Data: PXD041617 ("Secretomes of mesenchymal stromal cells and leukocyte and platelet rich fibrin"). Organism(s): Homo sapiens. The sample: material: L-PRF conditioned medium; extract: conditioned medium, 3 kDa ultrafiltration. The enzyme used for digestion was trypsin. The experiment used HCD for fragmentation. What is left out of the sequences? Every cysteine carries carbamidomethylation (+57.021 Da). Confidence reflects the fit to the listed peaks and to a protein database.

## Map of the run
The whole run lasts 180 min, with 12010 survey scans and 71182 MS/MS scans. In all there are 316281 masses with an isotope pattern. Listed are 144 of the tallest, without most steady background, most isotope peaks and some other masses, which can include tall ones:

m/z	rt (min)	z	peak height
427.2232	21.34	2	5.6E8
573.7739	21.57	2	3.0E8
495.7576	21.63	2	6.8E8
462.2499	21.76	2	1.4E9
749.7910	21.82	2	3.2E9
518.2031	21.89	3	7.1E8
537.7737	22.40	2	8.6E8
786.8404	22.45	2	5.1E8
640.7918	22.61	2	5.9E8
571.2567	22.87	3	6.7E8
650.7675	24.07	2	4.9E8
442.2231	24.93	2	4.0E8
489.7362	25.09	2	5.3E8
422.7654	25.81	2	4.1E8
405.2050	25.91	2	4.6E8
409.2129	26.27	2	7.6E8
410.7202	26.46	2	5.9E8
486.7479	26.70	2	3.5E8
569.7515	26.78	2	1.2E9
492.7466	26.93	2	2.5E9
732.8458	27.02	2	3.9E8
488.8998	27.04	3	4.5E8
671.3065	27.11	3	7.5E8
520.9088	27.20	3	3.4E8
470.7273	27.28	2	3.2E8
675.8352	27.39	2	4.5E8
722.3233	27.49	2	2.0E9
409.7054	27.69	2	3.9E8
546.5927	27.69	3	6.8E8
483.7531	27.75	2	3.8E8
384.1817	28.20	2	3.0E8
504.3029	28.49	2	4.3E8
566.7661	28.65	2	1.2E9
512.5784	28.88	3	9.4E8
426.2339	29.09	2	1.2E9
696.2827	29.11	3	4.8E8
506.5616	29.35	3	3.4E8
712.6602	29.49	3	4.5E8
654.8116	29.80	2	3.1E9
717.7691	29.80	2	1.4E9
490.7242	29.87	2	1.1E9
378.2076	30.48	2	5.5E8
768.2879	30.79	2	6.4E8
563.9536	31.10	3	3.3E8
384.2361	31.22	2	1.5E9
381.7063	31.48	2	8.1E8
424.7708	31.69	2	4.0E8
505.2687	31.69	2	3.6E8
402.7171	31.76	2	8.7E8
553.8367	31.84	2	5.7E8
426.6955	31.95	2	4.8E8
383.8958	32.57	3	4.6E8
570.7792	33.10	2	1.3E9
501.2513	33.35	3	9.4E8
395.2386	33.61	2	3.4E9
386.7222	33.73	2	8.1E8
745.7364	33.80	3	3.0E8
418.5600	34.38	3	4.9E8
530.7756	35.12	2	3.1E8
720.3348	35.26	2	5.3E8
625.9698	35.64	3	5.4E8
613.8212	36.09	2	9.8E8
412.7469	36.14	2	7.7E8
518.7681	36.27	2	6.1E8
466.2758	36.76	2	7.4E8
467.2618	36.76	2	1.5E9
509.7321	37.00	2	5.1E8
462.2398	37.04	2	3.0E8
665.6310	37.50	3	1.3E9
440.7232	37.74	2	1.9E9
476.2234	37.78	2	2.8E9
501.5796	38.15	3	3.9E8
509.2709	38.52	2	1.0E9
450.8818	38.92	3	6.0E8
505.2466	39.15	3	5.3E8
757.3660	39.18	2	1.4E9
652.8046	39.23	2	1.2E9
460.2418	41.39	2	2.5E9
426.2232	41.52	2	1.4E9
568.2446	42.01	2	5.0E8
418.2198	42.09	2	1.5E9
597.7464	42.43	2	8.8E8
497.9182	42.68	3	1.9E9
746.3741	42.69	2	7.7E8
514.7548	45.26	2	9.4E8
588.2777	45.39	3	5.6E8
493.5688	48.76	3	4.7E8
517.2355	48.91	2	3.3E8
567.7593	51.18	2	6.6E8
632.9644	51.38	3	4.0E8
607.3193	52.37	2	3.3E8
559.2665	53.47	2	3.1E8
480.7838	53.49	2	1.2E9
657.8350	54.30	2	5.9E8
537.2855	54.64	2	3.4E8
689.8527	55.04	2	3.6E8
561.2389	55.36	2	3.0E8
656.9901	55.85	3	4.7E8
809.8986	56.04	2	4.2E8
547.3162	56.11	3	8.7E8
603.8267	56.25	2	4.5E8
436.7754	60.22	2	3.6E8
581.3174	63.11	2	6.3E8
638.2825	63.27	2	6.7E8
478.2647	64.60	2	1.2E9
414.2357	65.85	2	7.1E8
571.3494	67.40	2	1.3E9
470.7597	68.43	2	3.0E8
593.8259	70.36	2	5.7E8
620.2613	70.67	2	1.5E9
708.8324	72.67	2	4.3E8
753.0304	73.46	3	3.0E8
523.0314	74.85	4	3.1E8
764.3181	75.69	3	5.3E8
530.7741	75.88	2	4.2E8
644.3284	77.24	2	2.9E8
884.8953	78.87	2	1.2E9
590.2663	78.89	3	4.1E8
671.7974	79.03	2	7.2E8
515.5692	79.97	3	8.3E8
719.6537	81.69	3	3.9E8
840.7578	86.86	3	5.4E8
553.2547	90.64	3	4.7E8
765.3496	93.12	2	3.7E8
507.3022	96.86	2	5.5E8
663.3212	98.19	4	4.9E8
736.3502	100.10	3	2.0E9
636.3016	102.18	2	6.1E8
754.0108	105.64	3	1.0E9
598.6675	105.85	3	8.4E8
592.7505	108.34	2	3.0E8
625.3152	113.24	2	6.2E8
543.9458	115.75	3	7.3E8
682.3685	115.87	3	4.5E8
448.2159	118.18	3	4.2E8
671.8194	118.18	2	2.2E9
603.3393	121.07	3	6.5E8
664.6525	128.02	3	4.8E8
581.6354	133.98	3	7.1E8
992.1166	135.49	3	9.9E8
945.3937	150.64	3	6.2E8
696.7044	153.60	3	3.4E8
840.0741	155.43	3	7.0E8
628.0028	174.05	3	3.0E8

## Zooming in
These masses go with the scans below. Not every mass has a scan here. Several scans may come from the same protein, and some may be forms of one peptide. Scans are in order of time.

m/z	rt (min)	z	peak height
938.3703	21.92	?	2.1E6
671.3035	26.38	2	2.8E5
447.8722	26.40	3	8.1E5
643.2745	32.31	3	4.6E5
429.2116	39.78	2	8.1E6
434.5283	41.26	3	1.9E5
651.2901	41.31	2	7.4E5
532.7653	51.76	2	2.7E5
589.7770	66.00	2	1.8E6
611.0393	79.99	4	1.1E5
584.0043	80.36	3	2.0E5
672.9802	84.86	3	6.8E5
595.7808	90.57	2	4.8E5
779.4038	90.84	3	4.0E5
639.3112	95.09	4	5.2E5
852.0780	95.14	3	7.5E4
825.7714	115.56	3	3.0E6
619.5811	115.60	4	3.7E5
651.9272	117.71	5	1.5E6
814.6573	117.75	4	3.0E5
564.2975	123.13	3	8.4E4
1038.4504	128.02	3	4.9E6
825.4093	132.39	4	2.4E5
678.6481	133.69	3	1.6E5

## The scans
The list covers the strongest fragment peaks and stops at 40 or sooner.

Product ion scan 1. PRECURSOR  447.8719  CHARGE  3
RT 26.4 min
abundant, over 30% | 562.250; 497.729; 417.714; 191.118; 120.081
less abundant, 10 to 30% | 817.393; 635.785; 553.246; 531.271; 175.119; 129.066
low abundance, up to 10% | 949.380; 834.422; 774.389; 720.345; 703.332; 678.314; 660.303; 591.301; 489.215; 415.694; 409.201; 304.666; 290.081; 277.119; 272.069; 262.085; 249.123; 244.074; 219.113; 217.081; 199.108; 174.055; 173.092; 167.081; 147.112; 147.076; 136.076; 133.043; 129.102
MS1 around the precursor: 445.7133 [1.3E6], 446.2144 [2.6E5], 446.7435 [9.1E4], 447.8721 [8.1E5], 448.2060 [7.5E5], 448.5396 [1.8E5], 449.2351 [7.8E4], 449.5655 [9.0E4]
Annotation: 175.12 is y1, 304.67 is y4(2+), 834.42 is y6, 417.71 is y6(2+), 497.73 is y7(2+), 562.25 is y8(2+), 635.79 is y9(2+), 219.11 is b2, 591.30 is y4-NH3, 720.35 is y5-NH3, 817.39 is y6-NH3, 409.20 is y6-NH3(2+), 489.22 is y7-NH3(2+), 553.25 is y8-H2O(2+), 191.12 is a2, 249.12 is internal FE-CO, 262.09 is internal EC-CO, 272.07 is internal EC-H2O, 277.12 is internal FE, 290.08 is internal EC, 120.08 is imm F, 133.04 is imm C(cam), 136.08 is imm Y
Suggested sequence: AFECPENYRR
Confidence in the match: high, 99%
Source protein: Fibulin-1 (FBLN1, P23142)

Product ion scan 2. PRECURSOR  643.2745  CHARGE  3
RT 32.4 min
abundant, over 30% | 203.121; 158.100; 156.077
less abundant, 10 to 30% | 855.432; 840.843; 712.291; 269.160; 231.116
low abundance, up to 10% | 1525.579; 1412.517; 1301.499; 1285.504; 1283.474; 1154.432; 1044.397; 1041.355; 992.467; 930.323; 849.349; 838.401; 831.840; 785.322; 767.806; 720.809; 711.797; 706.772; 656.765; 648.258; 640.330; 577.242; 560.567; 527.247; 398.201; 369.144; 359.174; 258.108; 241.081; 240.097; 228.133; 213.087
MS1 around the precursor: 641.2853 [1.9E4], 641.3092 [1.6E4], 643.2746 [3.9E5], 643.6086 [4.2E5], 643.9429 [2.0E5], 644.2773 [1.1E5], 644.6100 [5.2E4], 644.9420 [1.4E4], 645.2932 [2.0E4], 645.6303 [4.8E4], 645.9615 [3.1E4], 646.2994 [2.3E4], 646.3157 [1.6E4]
Annotation: 156.08 is y1, 269.16 is y2, 398.20 is y3, 527.25 is y4, 640.33 is y5, 855.43 is y7, 992.47 is y8, 656.77 is y10(2+), 720.81 is y11(2+), 785.32 is y12(2+), 849.35 is y13(2+), 231.12 is b2, 359.17 is b3, 838.40 is y7-NH3, 648.26 is y10-NH3(2+), 711.80 is y11-H2O(2+), 712.29 is y11-NH3(2+), 840.84 is y13-NH3(2+), 203.12 is a2, 228.13 is internal VQ, 240.10 is internal QE-H2O, 258.11 is internal QE
Suggested sequence: MVQEQCCHSQLEELH
Confidence in the match: high, 99%
Source protein: Fibulin-1 (FBLN1, P23142)

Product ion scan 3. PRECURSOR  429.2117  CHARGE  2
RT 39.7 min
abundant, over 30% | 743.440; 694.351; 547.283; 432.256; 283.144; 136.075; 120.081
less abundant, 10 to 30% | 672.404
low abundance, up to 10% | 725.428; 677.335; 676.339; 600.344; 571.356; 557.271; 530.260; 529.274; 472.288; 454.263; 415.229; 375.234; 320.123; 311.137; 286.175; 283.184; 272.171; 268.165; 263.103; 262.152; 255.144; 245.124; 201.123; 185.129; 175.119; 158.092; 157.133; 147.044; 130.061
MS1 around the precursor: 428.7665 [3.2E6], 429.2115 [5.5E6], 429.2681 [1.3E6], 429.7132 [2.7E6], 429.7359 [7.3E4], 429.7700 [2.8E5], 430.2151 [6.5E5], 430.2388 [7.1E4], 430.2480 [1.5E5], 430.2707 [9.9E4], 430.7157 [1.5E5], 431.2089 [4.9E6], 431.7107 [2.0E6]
Annotation: 175.12 is y1, 262.15 is y2, 375.23 is y3, 432.26 is y4, 547.28 is y5, 694.35 is y6, 311.14 is b2, 158.09 is y1-NH3, 245.12 is y2-NH3, 415.23 is y4-NH3, 529.27 is y5-H2O, 530.26 is y5-NH3, 676.34 is y6-H2O, 283.14 is a2, 201.12 is internal IS, 263.10 is internal FD, 320.12 is internal FDG, 120.08 is imm F, 136.08 is imm Y
Suggested sequence: YFDGISR
Confidence in the match: high, 99%
Source protein: Fibulin-1 (FBLN1, P23142)

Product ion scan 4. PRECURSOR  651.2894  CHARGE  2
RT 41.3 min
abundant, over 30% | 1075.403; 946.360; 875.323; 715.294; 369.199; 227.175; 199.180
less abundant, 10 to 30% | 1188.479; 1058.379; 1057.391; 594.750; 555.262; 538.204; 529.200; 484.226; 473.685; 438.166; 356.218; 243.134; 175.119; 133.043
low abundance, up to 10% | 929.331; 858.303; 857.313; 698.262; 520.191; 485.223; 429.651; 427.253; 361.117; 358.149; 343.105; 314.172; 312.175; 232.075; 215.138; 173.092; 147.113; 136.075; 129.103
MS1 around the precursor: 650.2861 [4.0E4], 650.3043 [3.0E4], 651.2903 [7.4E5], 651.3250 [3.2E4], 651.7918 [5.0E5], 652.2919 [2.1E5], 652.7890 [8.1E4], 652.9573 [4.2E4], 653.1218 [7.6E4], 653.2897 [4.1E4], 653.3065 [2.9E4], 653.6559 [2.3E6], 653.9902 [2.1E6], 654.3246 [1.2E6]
Annotation: 175.12 is y1, 312.18 is y2, 369.20 is y3, 484.23 is y4, 555.26 is y5, 715.29 is y6, 358.15 is y6(2+), 875.32 is y7, 438.17 is y7(2+), 946.36 is y8, 473.69 is y8(2+), 1075.40 is y9, 538.20 is y9(2+), 1188.48 is y10, 594.75 is y10(2+), 227.18 is b2, 356.22 is b3, 427.25 is b4, 698.26 is y6-NH3, 857.31 is y7-H2O, 858.30 is y7-NH3, 429.65 is y7-NH3(2+), 929.33 is y8-NH3, 1057.39 is y9-H2O, 1058.38 is y9-NH3, 529.20 is y9-H2O(2+), 199.18 is a2, 215.14 is internal LE-CO, 232.08 is internal AC, 243.13 is internal LE, 314.17 is internal LEA, 343.11 is internal EAC-H2O, 361.12 is internal EAC, 133.04 is imm C(cam)
Suggested sequence: LLEACCADGHR
Confidence in the match: high, 99%
Source protein: Fibulin-1 (FBLN1, P23142)

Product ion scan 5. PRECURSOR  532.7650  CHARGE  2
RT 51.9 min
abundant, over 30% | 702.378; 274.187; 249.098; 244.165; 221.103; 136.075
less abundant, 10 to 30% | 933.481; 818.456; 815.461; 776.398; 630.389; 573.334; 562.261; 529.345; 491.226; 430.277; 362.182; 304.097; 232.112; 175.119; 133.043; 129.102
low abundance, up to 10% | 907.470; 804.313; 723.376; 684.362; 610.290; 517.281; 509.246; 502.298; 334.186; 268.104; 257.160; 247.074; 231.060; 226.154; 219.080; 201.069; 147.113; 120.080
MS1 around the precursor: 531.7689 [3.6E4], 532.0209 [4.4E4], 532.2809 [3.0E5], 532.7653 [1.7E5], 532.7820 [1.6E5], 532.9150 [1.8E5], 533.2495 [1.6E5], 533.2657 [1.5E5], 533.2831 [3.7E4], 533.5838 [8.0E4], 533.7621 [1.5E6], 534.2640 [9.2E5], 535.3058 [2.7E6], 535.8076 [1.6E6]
Annotation: 175.12 is y1, 274.19 is y2, 430.28 is y4, 529.35 is y5, 630.39 is y6, 818.46 is y8, 933.48 is y9, 247.07 is b2, 304.10 is b3, 257.16 is y2-NH3, 219.08 is a2
Suggested sequence: MDGMTVGVVR
Confidence in the match: high, 99%
Source protein: Fibulin-1 (FBLN1, P23142)

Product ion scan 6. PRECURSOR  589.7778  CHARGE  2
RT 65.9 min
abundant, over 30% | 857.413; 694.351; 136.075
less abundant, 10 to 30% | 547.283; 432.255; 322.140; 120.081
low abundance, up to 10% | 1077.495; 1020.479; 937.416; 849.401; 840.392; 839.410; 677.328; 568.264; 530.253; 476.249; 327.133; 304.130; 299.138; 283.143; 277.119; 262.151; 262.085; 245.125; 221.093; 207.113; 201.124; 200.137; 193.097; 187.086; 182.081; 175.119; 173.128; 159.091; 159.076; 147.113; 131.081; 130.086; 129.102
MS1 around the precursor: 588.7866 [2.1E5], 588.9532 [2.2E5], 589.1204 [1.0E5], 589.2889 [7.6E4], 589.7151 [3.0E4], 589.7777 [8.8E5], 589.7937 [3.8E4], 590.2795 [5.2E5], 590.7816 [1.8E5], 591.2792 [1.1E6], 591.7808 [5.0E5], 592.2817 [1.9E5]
Compared with scan 3, the neutral mass is about 321.13 Da heavier. Shared peaks include that scan's y1, y2, y4, y5 and y6.
Annotation: 175.12 is y1, 262.15 is y2, 432.26 is y4, 547.28 is y5, 694.35 is y6, 857.41 is y7, 1020.48 is y8, 1077.50 is y9, 159.08 is b2, 322.14 is b3, 245.13 is y2-NH3, 530.25 is y5-NH3, 677.33 is y6-NH3, 839.41 is y7-H2O, 840.39 is y7-NH3, 304.13 is b3-H2O, 131.08 is a2, 173.13 is internal IS-CO, 193.10 is internal GY-CO, 201.12 is internal IS, 221.09 is internal GY, 299.14 is internal YY-CO, 327.13 is internal YY, 120.08 is imm F, 136.08 is imm Y
Suggested sequence: TGYYFDGISR
Confidence in the match: high, 99%
Source protein: Fibulin-1 (FBLN1, P23142)

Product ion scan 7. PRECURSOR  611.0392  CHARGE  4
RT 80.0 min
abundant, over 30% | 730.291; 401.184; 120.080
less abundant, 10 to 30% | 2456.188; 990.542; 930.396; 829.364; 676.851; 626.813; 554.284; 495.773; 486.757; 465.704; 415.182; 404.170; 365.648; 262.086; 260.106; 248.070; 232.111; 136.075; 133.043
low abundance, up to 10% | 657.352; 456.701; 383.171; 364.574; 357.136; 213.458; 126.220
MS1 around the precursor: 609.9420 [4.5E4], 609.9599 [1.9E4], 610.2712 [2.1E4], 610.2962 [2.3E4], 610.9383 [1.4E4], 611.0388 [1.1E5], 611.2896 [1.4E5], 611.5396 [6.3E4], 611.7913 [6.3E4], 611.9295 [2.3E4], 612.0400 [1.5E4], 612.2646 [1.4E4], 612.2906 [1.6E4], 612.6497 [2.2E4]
Annotation: 657.35 is y6, 990.54 is y9, 495.77 is y9(2+), 626.81 is y11(2+), 248.07 is b2, 404.17 is b3, 730.29 is b6, 365.65 is b6(2+), 829.36 is b7, 415.18 is b7(2+), 930.40 is b8, 465.70 is b8(2+), 357.14 is b6-NH3(2+), 456.70 is b8-H2O(2+), 232.11 is internal CV-CO, 260.11 is internal CV, 262.09 is internal TC, 120.08 is imm F, 133.04 is imm C(cam)
Suggested sequence: SCRPNDVTCVFDPVHTISHTV
Confidence in the match: fairly high, 90%
Source protein: Fibulin-1 (FBLN1, P23142)

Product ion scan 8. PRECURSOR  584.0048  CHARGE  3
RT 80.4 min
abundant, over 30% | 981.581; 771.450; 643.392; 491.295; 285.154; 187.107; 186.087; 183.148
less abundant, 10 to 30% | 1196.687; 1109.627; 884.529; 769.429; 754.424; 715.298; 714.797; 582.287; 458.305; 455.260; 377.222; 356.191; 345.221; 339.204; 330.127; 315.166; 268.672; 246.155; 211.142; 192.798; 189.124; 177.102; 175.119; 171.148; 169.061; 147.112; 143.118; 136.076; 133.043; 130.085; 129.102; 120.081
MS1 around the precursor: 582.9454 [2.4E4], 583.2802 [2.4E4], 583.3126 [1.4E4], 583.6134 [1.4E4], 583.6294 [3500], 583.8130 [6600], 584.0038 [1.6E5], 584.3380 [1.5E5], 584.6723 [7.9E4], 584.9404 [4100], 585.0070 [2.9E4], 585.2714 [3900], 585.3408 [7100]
Annotation: 175.12 is y1, 246.16 is y2, 345.22 is y3, 458.31 is y4, 643.39 is y6, 771.45 is y7, 884.53 is y8, 981.58 is y9, 491.30 is y9(2+), 1109.63 is y11, 1196.69 is y12, 186.09 is b2, 285.15 is b3, 356.19 is b4, 455.26 is b5, 769.43 is b9, 754.42 is y7-NH3, 169.06 is b2-NH3, 183.15 is internal PL-CO, 187.11 is internal VS, 211.14 is internal PL, 315.17 is internal VSGA, 339.20 is internal PLQ
Suggested sequence: ANVAVVSGAPLQGQLVAR
Confidence in the match: high, 99%
Source protein: Syntenin-1 (SDCBP, O00560)

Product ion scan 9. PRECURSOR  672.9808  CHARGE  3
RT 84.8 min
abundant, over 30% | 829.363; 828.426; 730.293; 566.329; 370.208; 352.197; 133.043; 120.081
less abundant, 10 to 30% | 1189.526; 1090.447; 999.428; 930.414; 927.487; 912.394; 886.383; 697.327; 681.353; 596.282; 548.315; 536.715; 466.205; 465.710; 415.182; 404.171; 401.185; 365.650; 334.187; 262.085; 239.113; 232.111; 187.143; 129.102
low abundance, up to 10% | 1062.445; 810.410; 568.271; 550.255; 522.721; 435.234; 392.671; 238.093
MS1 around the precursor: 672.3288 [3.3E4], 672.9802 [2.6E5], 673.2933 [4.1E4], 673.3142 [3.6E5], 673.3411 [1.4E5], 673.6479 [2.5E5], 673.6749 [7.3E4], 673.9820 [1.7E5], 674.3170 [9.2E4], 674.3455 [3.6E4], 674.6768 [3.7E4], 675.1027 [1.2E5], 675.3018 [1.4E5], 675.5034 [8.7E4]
Relative to scan 7, the neutral mass is about 424.21 Da lighter. The peaks in common include scan 7's b3, b6, b6(2+), b7, b7(2+), b8 and b8(2+). Shifted by that mass: that scan's y9 to 566.33 (y5 here).
Annotation: 370.21 is y3, 566.33 is y5, 681.35 is y6, 828.43 is y7, 927.49 is y8, 404.17 is b3, 730.29 is b6, 365.65 is b6(2+), 829.36 is b7, 415.18 is b7(2+), 930.41 is b8, 465.71 is b8(2+), 1090.45 is b9, 1189.53 is b10, 352.20 is y3-H2O, 548.32 is y5-H2O, 810.41 is y7-H2O, 912.39 is b8-H2O, 536.72 is b9-H2O(2+), 1062.45 is a9, 239.11 is internal HT, 262.09 is internal TC, 334.19 is internal PVH, 435.23 is internal PVHT, 120.08 is imm F, 133.04 is imm C(cam)
Suggested sequence: SCRPNDVTCVFDPVHTI
Confidence in the match: high, 99%
Source protein: Fibulin-1 (FBLN1, P23142)

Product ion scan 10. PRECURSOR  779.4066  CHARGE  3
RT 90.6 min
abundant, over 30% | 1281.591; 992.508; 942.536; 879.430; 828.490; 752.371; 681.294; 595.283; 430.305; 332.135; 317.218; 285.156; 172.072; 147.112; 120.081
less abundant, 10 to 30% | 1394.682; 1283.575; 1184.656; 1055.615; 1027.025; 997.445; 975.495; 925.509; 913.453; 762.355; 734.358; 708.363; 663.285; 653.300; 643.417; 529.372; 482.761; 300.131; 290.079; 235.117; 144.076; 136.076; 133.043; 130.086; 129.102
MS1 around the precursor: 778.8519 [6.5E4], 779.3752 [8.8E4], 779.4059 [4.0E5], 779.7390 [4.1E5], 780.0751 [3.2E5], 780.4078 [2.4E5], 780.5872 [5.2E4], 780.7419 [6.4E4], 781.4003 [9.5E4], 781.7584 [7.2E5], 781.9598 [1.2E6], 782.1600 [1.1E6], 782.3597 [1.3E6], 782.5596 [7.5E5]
Annotation: 147.11 is y1, 317.22 is y3, 430.31 is y4, 529.37 is y5, 643.42 is y6, 828.49 is y8, 942.54 is y9, 1055.62 is y10, 1184.66 is y11, 172.07 is b2, 285.16 is b3, 879.43 is b8, 992.51 is b9, 1281.59 is b11, 1394.68 is b12, 129.10 is y1-H2O, 130.09 is y1-NH3, 925.51 is y9-NH3, 975.50 is b9-NH3, 144.08 is a2, 290.08 is internal CE, 300.13 is internal NGQ, 133.04 is imm C(cam)
Suggested sequence: NGLLTEHNICEINGQNVIGLK
Confidence in the match: high, 99%
Source protein: Syntenin-1 (SDCBP, O00560)

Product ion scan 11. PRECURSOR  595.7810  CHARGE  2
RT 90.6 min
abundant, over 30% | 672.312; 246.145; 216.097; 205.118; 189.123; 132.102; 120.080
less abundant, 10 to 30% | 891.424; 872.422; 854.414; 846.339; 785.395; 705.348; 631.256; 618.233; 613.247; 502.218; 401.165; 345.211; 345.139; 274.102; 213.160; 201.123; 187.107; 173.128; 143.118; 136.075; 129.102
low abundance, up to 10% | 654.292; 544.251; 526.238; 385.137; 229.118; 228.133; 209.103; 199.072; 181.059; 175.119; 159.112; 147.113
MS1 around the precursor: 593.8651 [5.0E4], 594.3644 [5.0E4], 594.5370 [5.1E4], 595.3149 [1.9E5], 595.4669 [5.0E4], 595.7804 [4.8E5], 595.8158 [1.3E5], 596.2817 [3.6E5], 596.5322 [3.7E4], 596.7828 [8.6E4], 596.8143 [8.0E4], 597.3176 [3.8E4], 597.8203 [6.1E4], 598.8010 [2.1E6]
Annotation: 132.10 is y1, 189.12 is y2, 246.15 is y3, 345.21 is y4, 216.10 is b2, 345.14 is b3, 618.23 is b6, 846.34 is b8, 228.13 is y3-H2O, 199.07 is b2-NH3, 274.10 is internal TGD, 401.17 is internal GDLD
Suggested sequence: SQETGDLDVGGL
Confidence in the match: high, 99%
Source protein: Fibulin-1 (FBLN1, P23142)

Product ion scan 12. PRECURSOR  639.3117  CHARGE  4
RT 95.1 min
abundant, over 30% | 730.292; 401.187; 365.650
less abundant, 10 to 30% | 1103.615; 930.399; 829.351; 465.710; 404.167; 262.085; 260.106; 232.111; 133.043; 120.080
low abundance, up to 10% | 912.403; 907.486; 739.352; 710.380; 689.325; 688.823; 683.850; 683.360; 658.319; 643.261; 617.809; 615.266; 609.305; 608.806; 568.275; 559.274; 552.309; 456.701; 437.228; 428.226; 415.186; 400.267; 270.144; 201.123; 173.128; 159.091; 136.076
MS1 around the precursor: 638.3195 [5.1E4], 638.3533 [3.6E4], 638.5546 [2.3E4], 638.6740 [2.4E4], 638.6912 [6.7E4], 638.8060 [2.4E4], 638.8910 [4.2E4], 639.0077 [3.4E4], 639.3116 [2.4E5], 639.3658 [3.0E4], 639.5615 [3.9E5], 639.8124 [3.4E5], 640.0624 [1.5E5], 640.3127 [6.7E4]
Against scan 7, the neutral mass is about 113.09 Da heavier. The peaks in common include that scan's b3, b6, b6(2+), b7, b7(2+), b8 and b8(2+). Moved by the same mass, divided by the ion's charge: that scan's y9 to 1103.62 (y10 here), y9(2+) to 552.31 (y10(2+) here), y11(2+) to 683.36 (y12(2+) here).
Annotation: 907.49 is y8, 1103.62 is y10, 552.31 is y10(2+), 683.36 is y12(2+), 404.17 is b3, 615.27 is b5, 730.29 is b6, 365.65 is b6(2+), 829.35 is b7, 415.19 is b7(2+), 930.40 is b8, 465.71 is b8(2+), 912.40 is b8-H2O, 456.70 is b8-H2O(2+), 173.13 is internal VT-CO, 201.12 is internal VT, 232.11 is internal CV-CO, 260.11 is internal CV, 262.09 is internal TC, 120.08 is imm F, 133.04 is imm C(cam)
Suggested sequence: SCRPNDVTCVFDPVHTISHTVI
Confidence in the match: fairly high, 90%
Source protein: Fibulin-1 (FBLN1, P23142)

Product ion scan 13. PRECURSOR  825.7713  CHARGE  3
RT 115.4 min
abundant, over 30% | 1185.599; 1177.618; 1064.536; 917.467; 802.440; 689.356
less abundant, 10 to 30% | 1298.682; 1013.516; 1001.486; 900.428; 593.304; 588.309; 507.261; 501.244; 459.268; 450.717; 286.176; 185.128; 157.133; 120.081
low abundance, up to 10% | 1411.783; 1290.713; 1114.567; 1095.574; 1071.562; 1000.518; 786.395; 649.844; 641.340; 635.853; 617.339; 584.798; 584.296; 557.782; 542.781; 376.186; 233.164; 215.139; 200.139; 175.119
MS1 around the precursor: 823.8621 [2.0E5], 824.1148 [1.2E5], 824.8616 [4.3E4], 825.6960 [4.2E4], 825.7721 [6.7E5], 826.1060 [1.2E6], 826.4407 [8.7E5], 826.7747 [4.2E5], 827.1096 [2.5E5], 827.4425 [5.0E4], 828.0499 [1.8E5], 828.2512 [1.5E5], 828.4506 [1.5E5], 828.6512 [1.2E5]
Annotation: 175.12 is y1, 459.27 is y4, 588.31 is y5, 689.36 is y6, 802.44 is y7, 917.47 is y8, 1064.54 is y9, 1177.62 is y10, 1290.71 is y11, 1095.57 is y20(2+), 185.13 is b2, 286.18 is b3, 617.34 is b6, 1000.52 is b10, 1071.56 is b11, 1185.60 is b12, 593.30 is b12(2+), 1298.68 is b13, 649.84 is b13(2+), 584.30 is b12-H2O(2+), 157.13 is a2, 215.14 is internal IT, 376.19 is internal IFD, 120.08 is imm F, 584.80 is b12-H2O(2+) 13C
Suggested sequence: AITPPHPASQANIIFDITEGNLR
Confidence in the match: high, 99%
Source protein: Fibulin-1 (FBLN1, P23142)

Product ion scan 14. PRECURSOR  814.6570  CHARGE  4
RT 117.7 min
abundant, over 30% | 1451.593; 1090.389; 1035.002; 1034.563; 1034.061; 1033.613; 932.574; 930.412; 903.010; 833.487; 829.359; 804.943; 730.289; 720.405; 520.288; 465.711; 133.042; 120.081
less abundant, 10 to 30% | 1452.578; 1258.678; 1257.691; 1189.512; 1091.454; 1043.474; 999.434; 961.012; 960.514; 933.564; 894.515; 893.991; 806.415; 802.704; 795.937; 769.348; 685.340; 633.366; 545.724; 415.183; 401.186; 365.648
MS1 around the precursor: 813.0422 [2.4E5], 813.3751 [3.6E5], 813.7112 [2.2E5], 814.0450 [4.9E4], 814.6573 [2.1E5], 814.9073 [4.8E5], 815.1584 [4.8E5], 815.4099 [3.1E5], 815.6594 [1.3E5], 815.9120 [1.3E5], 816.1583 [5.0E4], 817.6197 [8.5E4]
Against scan 12, the neutral mass is about 701.38 Da heavier. Shared peaks include scan 12's b6, b6(2+), b7, b7(2+), b8 and b8(2+). Shifted by that mass, divided by the ion's charge: that scan's y10(2+) to 903.01 (y16(2+) here), y12(2+) to 1034.06 (y18(2+) here).
Annotation: 520.29 is y4, 633.37 is y5, 720.41 is y6, 833.49 is y7, 932.57 is y8, 1033.61 is y9, 1257.69 is y11, 804.94 is y14(2+), 903.01 is y16(2+), 960.51 is y17(2+), 1034.06 is y18(2+), 730.29 is b6, 365.65 is b6(2+), 829.36 is b7, 415.18 is b7(2+), 930.41 is b8, 465.71 is b8(2+), 545.72 is b9(2+), 1189.51 is b10, 1451.59 is b12, 1043.47 is b18(2+), 795.94 is y14-H2O(2+), 893.99 is y16-H2O(2+), 120.08 is imm F, 133.04 is imm C(cam), 961.01 is y17(2+) 13C, 1034.56 is y18(2+) 13C
Suggested sequence: SCRPNDVTCVFDPVHTISHTVISLPTFR
Confidence in the match: high, 99%
Source protein: Fibulin-1 (FBLN1, P23142)

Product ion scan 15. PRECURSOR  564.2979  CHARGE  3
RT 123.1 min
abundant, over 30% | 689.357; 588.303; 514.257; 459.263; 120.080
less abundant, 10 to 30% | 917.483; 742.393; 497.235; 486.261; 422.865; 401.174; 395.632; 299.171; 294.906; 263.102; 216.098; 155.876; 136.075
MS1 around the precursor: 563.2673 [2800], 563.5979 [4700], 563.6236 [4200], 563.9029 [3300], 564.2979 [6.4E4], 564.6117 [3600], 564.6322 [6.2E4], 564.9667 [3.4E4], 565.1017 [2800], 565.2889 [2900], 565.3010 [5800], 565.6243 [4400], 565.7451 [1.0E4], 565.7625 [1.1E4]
Compared with scan 13, the neutral mass is about 784.42 Da lighter. Shared peaks include that scan's y4, y5 and y6. Shifted by that mass: scan 13's b10 to 216.10 (b2 here), b12 to 401.17 (b4 here), b13 to 514.26 (b5 here).
Annotation: 459.26 is y4, 588.30 is y5, 689.36 is y6, 216.10 is b2, 401.17 is b4, 514.26 is b5, 497.24 is b5-NH3, 486.26 is a5, 263.10 is internal FD, 299.17 is internal ANI, 120.08 is imm F
Suggested sequence: SQANIIFDITEGNLR
Confidence in the match: high, 99%
Source protein: Fibulin-1 (FBLN1, P23142)

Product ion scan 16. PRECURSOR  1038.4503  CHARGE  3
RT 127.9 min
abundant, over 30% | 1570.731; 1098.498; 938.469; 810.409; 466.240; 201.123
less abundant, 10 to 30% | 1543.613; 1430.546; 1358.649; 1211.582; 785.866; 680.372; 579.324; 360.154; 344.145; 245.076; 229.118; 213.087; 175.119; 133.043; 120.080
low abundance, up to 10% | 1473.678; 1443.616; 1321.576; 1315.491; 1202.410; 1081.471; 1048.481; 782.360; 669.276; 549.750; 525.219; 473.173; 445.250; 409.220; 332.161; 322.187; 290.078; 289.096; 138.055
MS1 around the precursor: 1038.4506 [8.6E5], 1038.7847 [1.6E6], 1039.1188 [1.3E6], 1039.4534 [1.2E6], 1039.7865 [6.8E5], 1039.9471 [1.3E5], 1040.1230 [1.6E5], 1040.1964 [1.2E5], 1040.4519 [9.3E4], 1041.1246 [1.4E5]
Annotation: no ion series assigned
Suggested sequence: unidentified

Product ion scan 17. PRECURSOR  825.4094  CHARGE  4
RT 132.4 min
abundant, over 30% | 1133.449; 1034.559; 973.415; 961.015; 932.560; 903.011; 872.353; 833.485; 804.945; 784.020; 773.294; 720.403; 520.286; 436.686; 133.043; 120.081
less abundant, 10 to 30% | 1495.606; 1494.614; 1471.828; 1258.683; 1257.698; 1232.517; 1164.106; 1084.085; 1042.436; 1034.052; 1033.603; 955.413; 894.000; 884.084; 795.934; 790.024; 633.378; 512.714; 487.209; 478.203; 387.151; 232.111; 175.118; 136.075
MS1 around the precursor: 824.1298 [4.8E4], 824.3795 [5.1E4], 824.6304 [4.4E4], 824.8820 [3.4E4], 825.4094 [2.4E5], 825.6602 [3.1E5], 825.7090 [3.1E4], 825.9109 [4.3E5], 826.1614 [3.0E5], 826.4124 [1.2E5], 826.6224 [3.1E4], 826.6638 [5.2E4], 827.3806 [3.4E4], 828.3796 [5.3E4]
Compared with scan 14, this peptide measures about 43.01 Da heavier. The peaks in common include that scan's y6, y7, y8, y9, y11, y14(2+), y16(2+) and y18(2+). Shifted by that mass, divided by the ion's charge: that scan's b6 to 773.29, b6(2+) to 387.15, b7 to 872.35, b7(2+) to 436.69, b8 to 973.42.
Annotation: 175.12 is y1, 520.29 is y4, 633.38 is y5, 720.40 is y6, 833.49 is y7, 932.56 is y8, 1033.60 is y9, 1257.70 is y11, 1471.83 is y13, 804.95 is y14(2+), 903.01 is y16(2+), 1034.05 is y18(2+), 773.29 is b6, 387.15 is b6(2+), 872.35 is b7, 436.69 is b7(2+), 973.42 is b8, 487.21 is b8(2+), 1133.45 is b9, 1232.52 is b10, 1494.61 is b12, 795.93 is y14-H2O(2+), 894.00 is y16-H2O(2+), 955.41 is b8-H2O, 478.20 is b8-H2O(2+), 120.08 is imm F, 133.04 is imm C(cam), 1495.61 is b12 13C
Suggested sequence: [Carbamyl]-SCRPNDVTCVFDPVHTISHTVISLPTFR
Confidence in the match: medium, 70%
Source protein: Fibulin-1 (FBLN1, P23142), if the peptide is right

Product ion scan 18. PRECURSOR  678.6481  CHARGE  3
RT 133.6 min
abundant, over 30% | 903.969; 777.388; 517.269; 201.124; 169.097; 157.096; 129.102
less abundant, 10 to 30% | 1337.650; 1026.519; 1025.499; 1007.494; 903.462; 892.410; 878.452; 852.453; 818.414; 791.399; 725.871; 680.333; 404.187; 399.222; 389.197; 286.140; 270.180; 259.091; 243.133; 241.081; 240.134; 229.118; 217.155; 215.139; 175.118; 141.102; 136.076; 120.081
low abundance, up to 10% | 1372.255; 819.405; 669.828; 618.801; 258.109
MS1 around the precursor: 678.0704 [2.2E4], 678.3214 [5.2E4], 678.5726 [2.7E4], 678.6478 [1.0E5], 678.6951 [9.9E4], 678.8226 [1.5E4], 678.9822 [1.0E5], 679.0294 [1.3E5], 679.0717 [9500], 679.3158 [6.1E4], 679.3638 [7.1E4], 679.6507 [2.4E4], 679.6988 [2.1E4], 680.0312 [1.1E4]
Annotation: 175.12 is y1, 404.19 is y3, 517.27 is y4, 680.33 is y5, 777.39 is y6, 389.20 is y6(2+), 892.41 is y7, 157.10 is b1, 270.18 is b2, 399.22 is b3, 129.10 is a1, 201.12 is internal EV-CO, 215.14 is internal IE-CO, 229.12 is internal EV, 241.08 is internal EE-H2O, 243.13 is internal IE, 258.11 is internal EQ, 259.09 is internal EE, 136.08 is imm Y
Suggested sequence: [Carbamyl]-IIEVEEEQEDPYLNDR
Confidence in the match: fairly high, 90%
Source protein: Fibulin-1 (FBLN1, P23142)

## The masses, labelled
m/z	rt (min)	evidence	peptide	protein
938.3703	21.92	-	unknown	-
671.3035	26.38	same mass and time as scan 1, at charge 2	AFECPENYRR	FBLN1
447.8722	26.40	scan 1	AFECPENYRR	FBLN1
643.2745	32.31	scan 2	MVQEQCCHSQLEELH	FBLN1
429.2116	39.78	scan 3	YFDGISR	FBLN1
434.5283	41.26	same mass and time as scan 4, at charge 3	LLEACCADGHR	FBLN1
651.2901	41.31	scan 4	LLEACCADGHR	FBLN1
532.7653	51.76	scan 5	MDGMTVGVVR	FBLN1
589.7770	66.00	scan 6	TGYYFDGISR	FBLN1
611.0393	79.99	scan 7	SCRPNDVTCVFDPVHTISHTV	FBLN1
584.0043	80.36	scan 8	ANVAVVSGAPLQGQLVAR	SDCBP
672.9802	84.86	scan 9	SCRPNDVTCVFDPVHTI	FBLN1
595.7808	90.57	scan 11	SQETGDLDVGGL	FBLN1
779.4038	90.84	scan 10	NGLLTEHNICEINGQNVIGLK	SDCBP
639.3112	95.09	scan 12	SCRPNDVTCVFDPVHTISHTVI	FBLN1
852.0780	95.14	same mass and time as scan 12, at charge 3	SCRPNDVTCVFDPVHTISHTVI	FBLN1
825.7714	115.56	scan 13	AITPPHPASQANIIFDITEGNLR	FBLN1
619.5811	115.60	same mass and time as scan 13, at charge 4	AITPPHPASQANIIFDITEGNLR	FBLN1
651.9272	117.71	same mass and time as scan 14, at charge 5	SCRPNDVTCVFDPVHTISHTVISLPTFR	FBLN1
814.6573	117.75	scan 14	SCRPNDVTCVFDPVHTISHTVISLPTFR	FBLN1
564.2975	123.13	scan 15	SQANIIFDITEGNLR	FBLN1
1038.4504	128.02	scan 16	unknown	-
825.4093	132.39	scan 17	[Carbamyl]-SCRPNDVTCVFDPVHTISHTVISLPTFR (uncertain)	FBLN1, if the peptide is right
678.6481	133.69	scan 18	[Carbamyl]-IIEVEEEQEDPYLNDR	FBLN1

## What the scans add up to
- Scans 1, 2, 3, 4, 5, 6, 7, 9, 11, 12, 13, 14, 15 and 18: 14 peptides of Fibulin-1 (FBLN1, P23142). These scans cover residues 32-42, 63-77, 147-158, 164-179, 386-395, 553-562, 580-607, 620-642 and 652-661 of its 703 residues. Scan 17 may belong here too.
- Scans 8 and 10: 2 peptides of Syntenin-1 (SDCBP, O00560). These scans cover residues 68-85 and 230-250 of its 298 residues.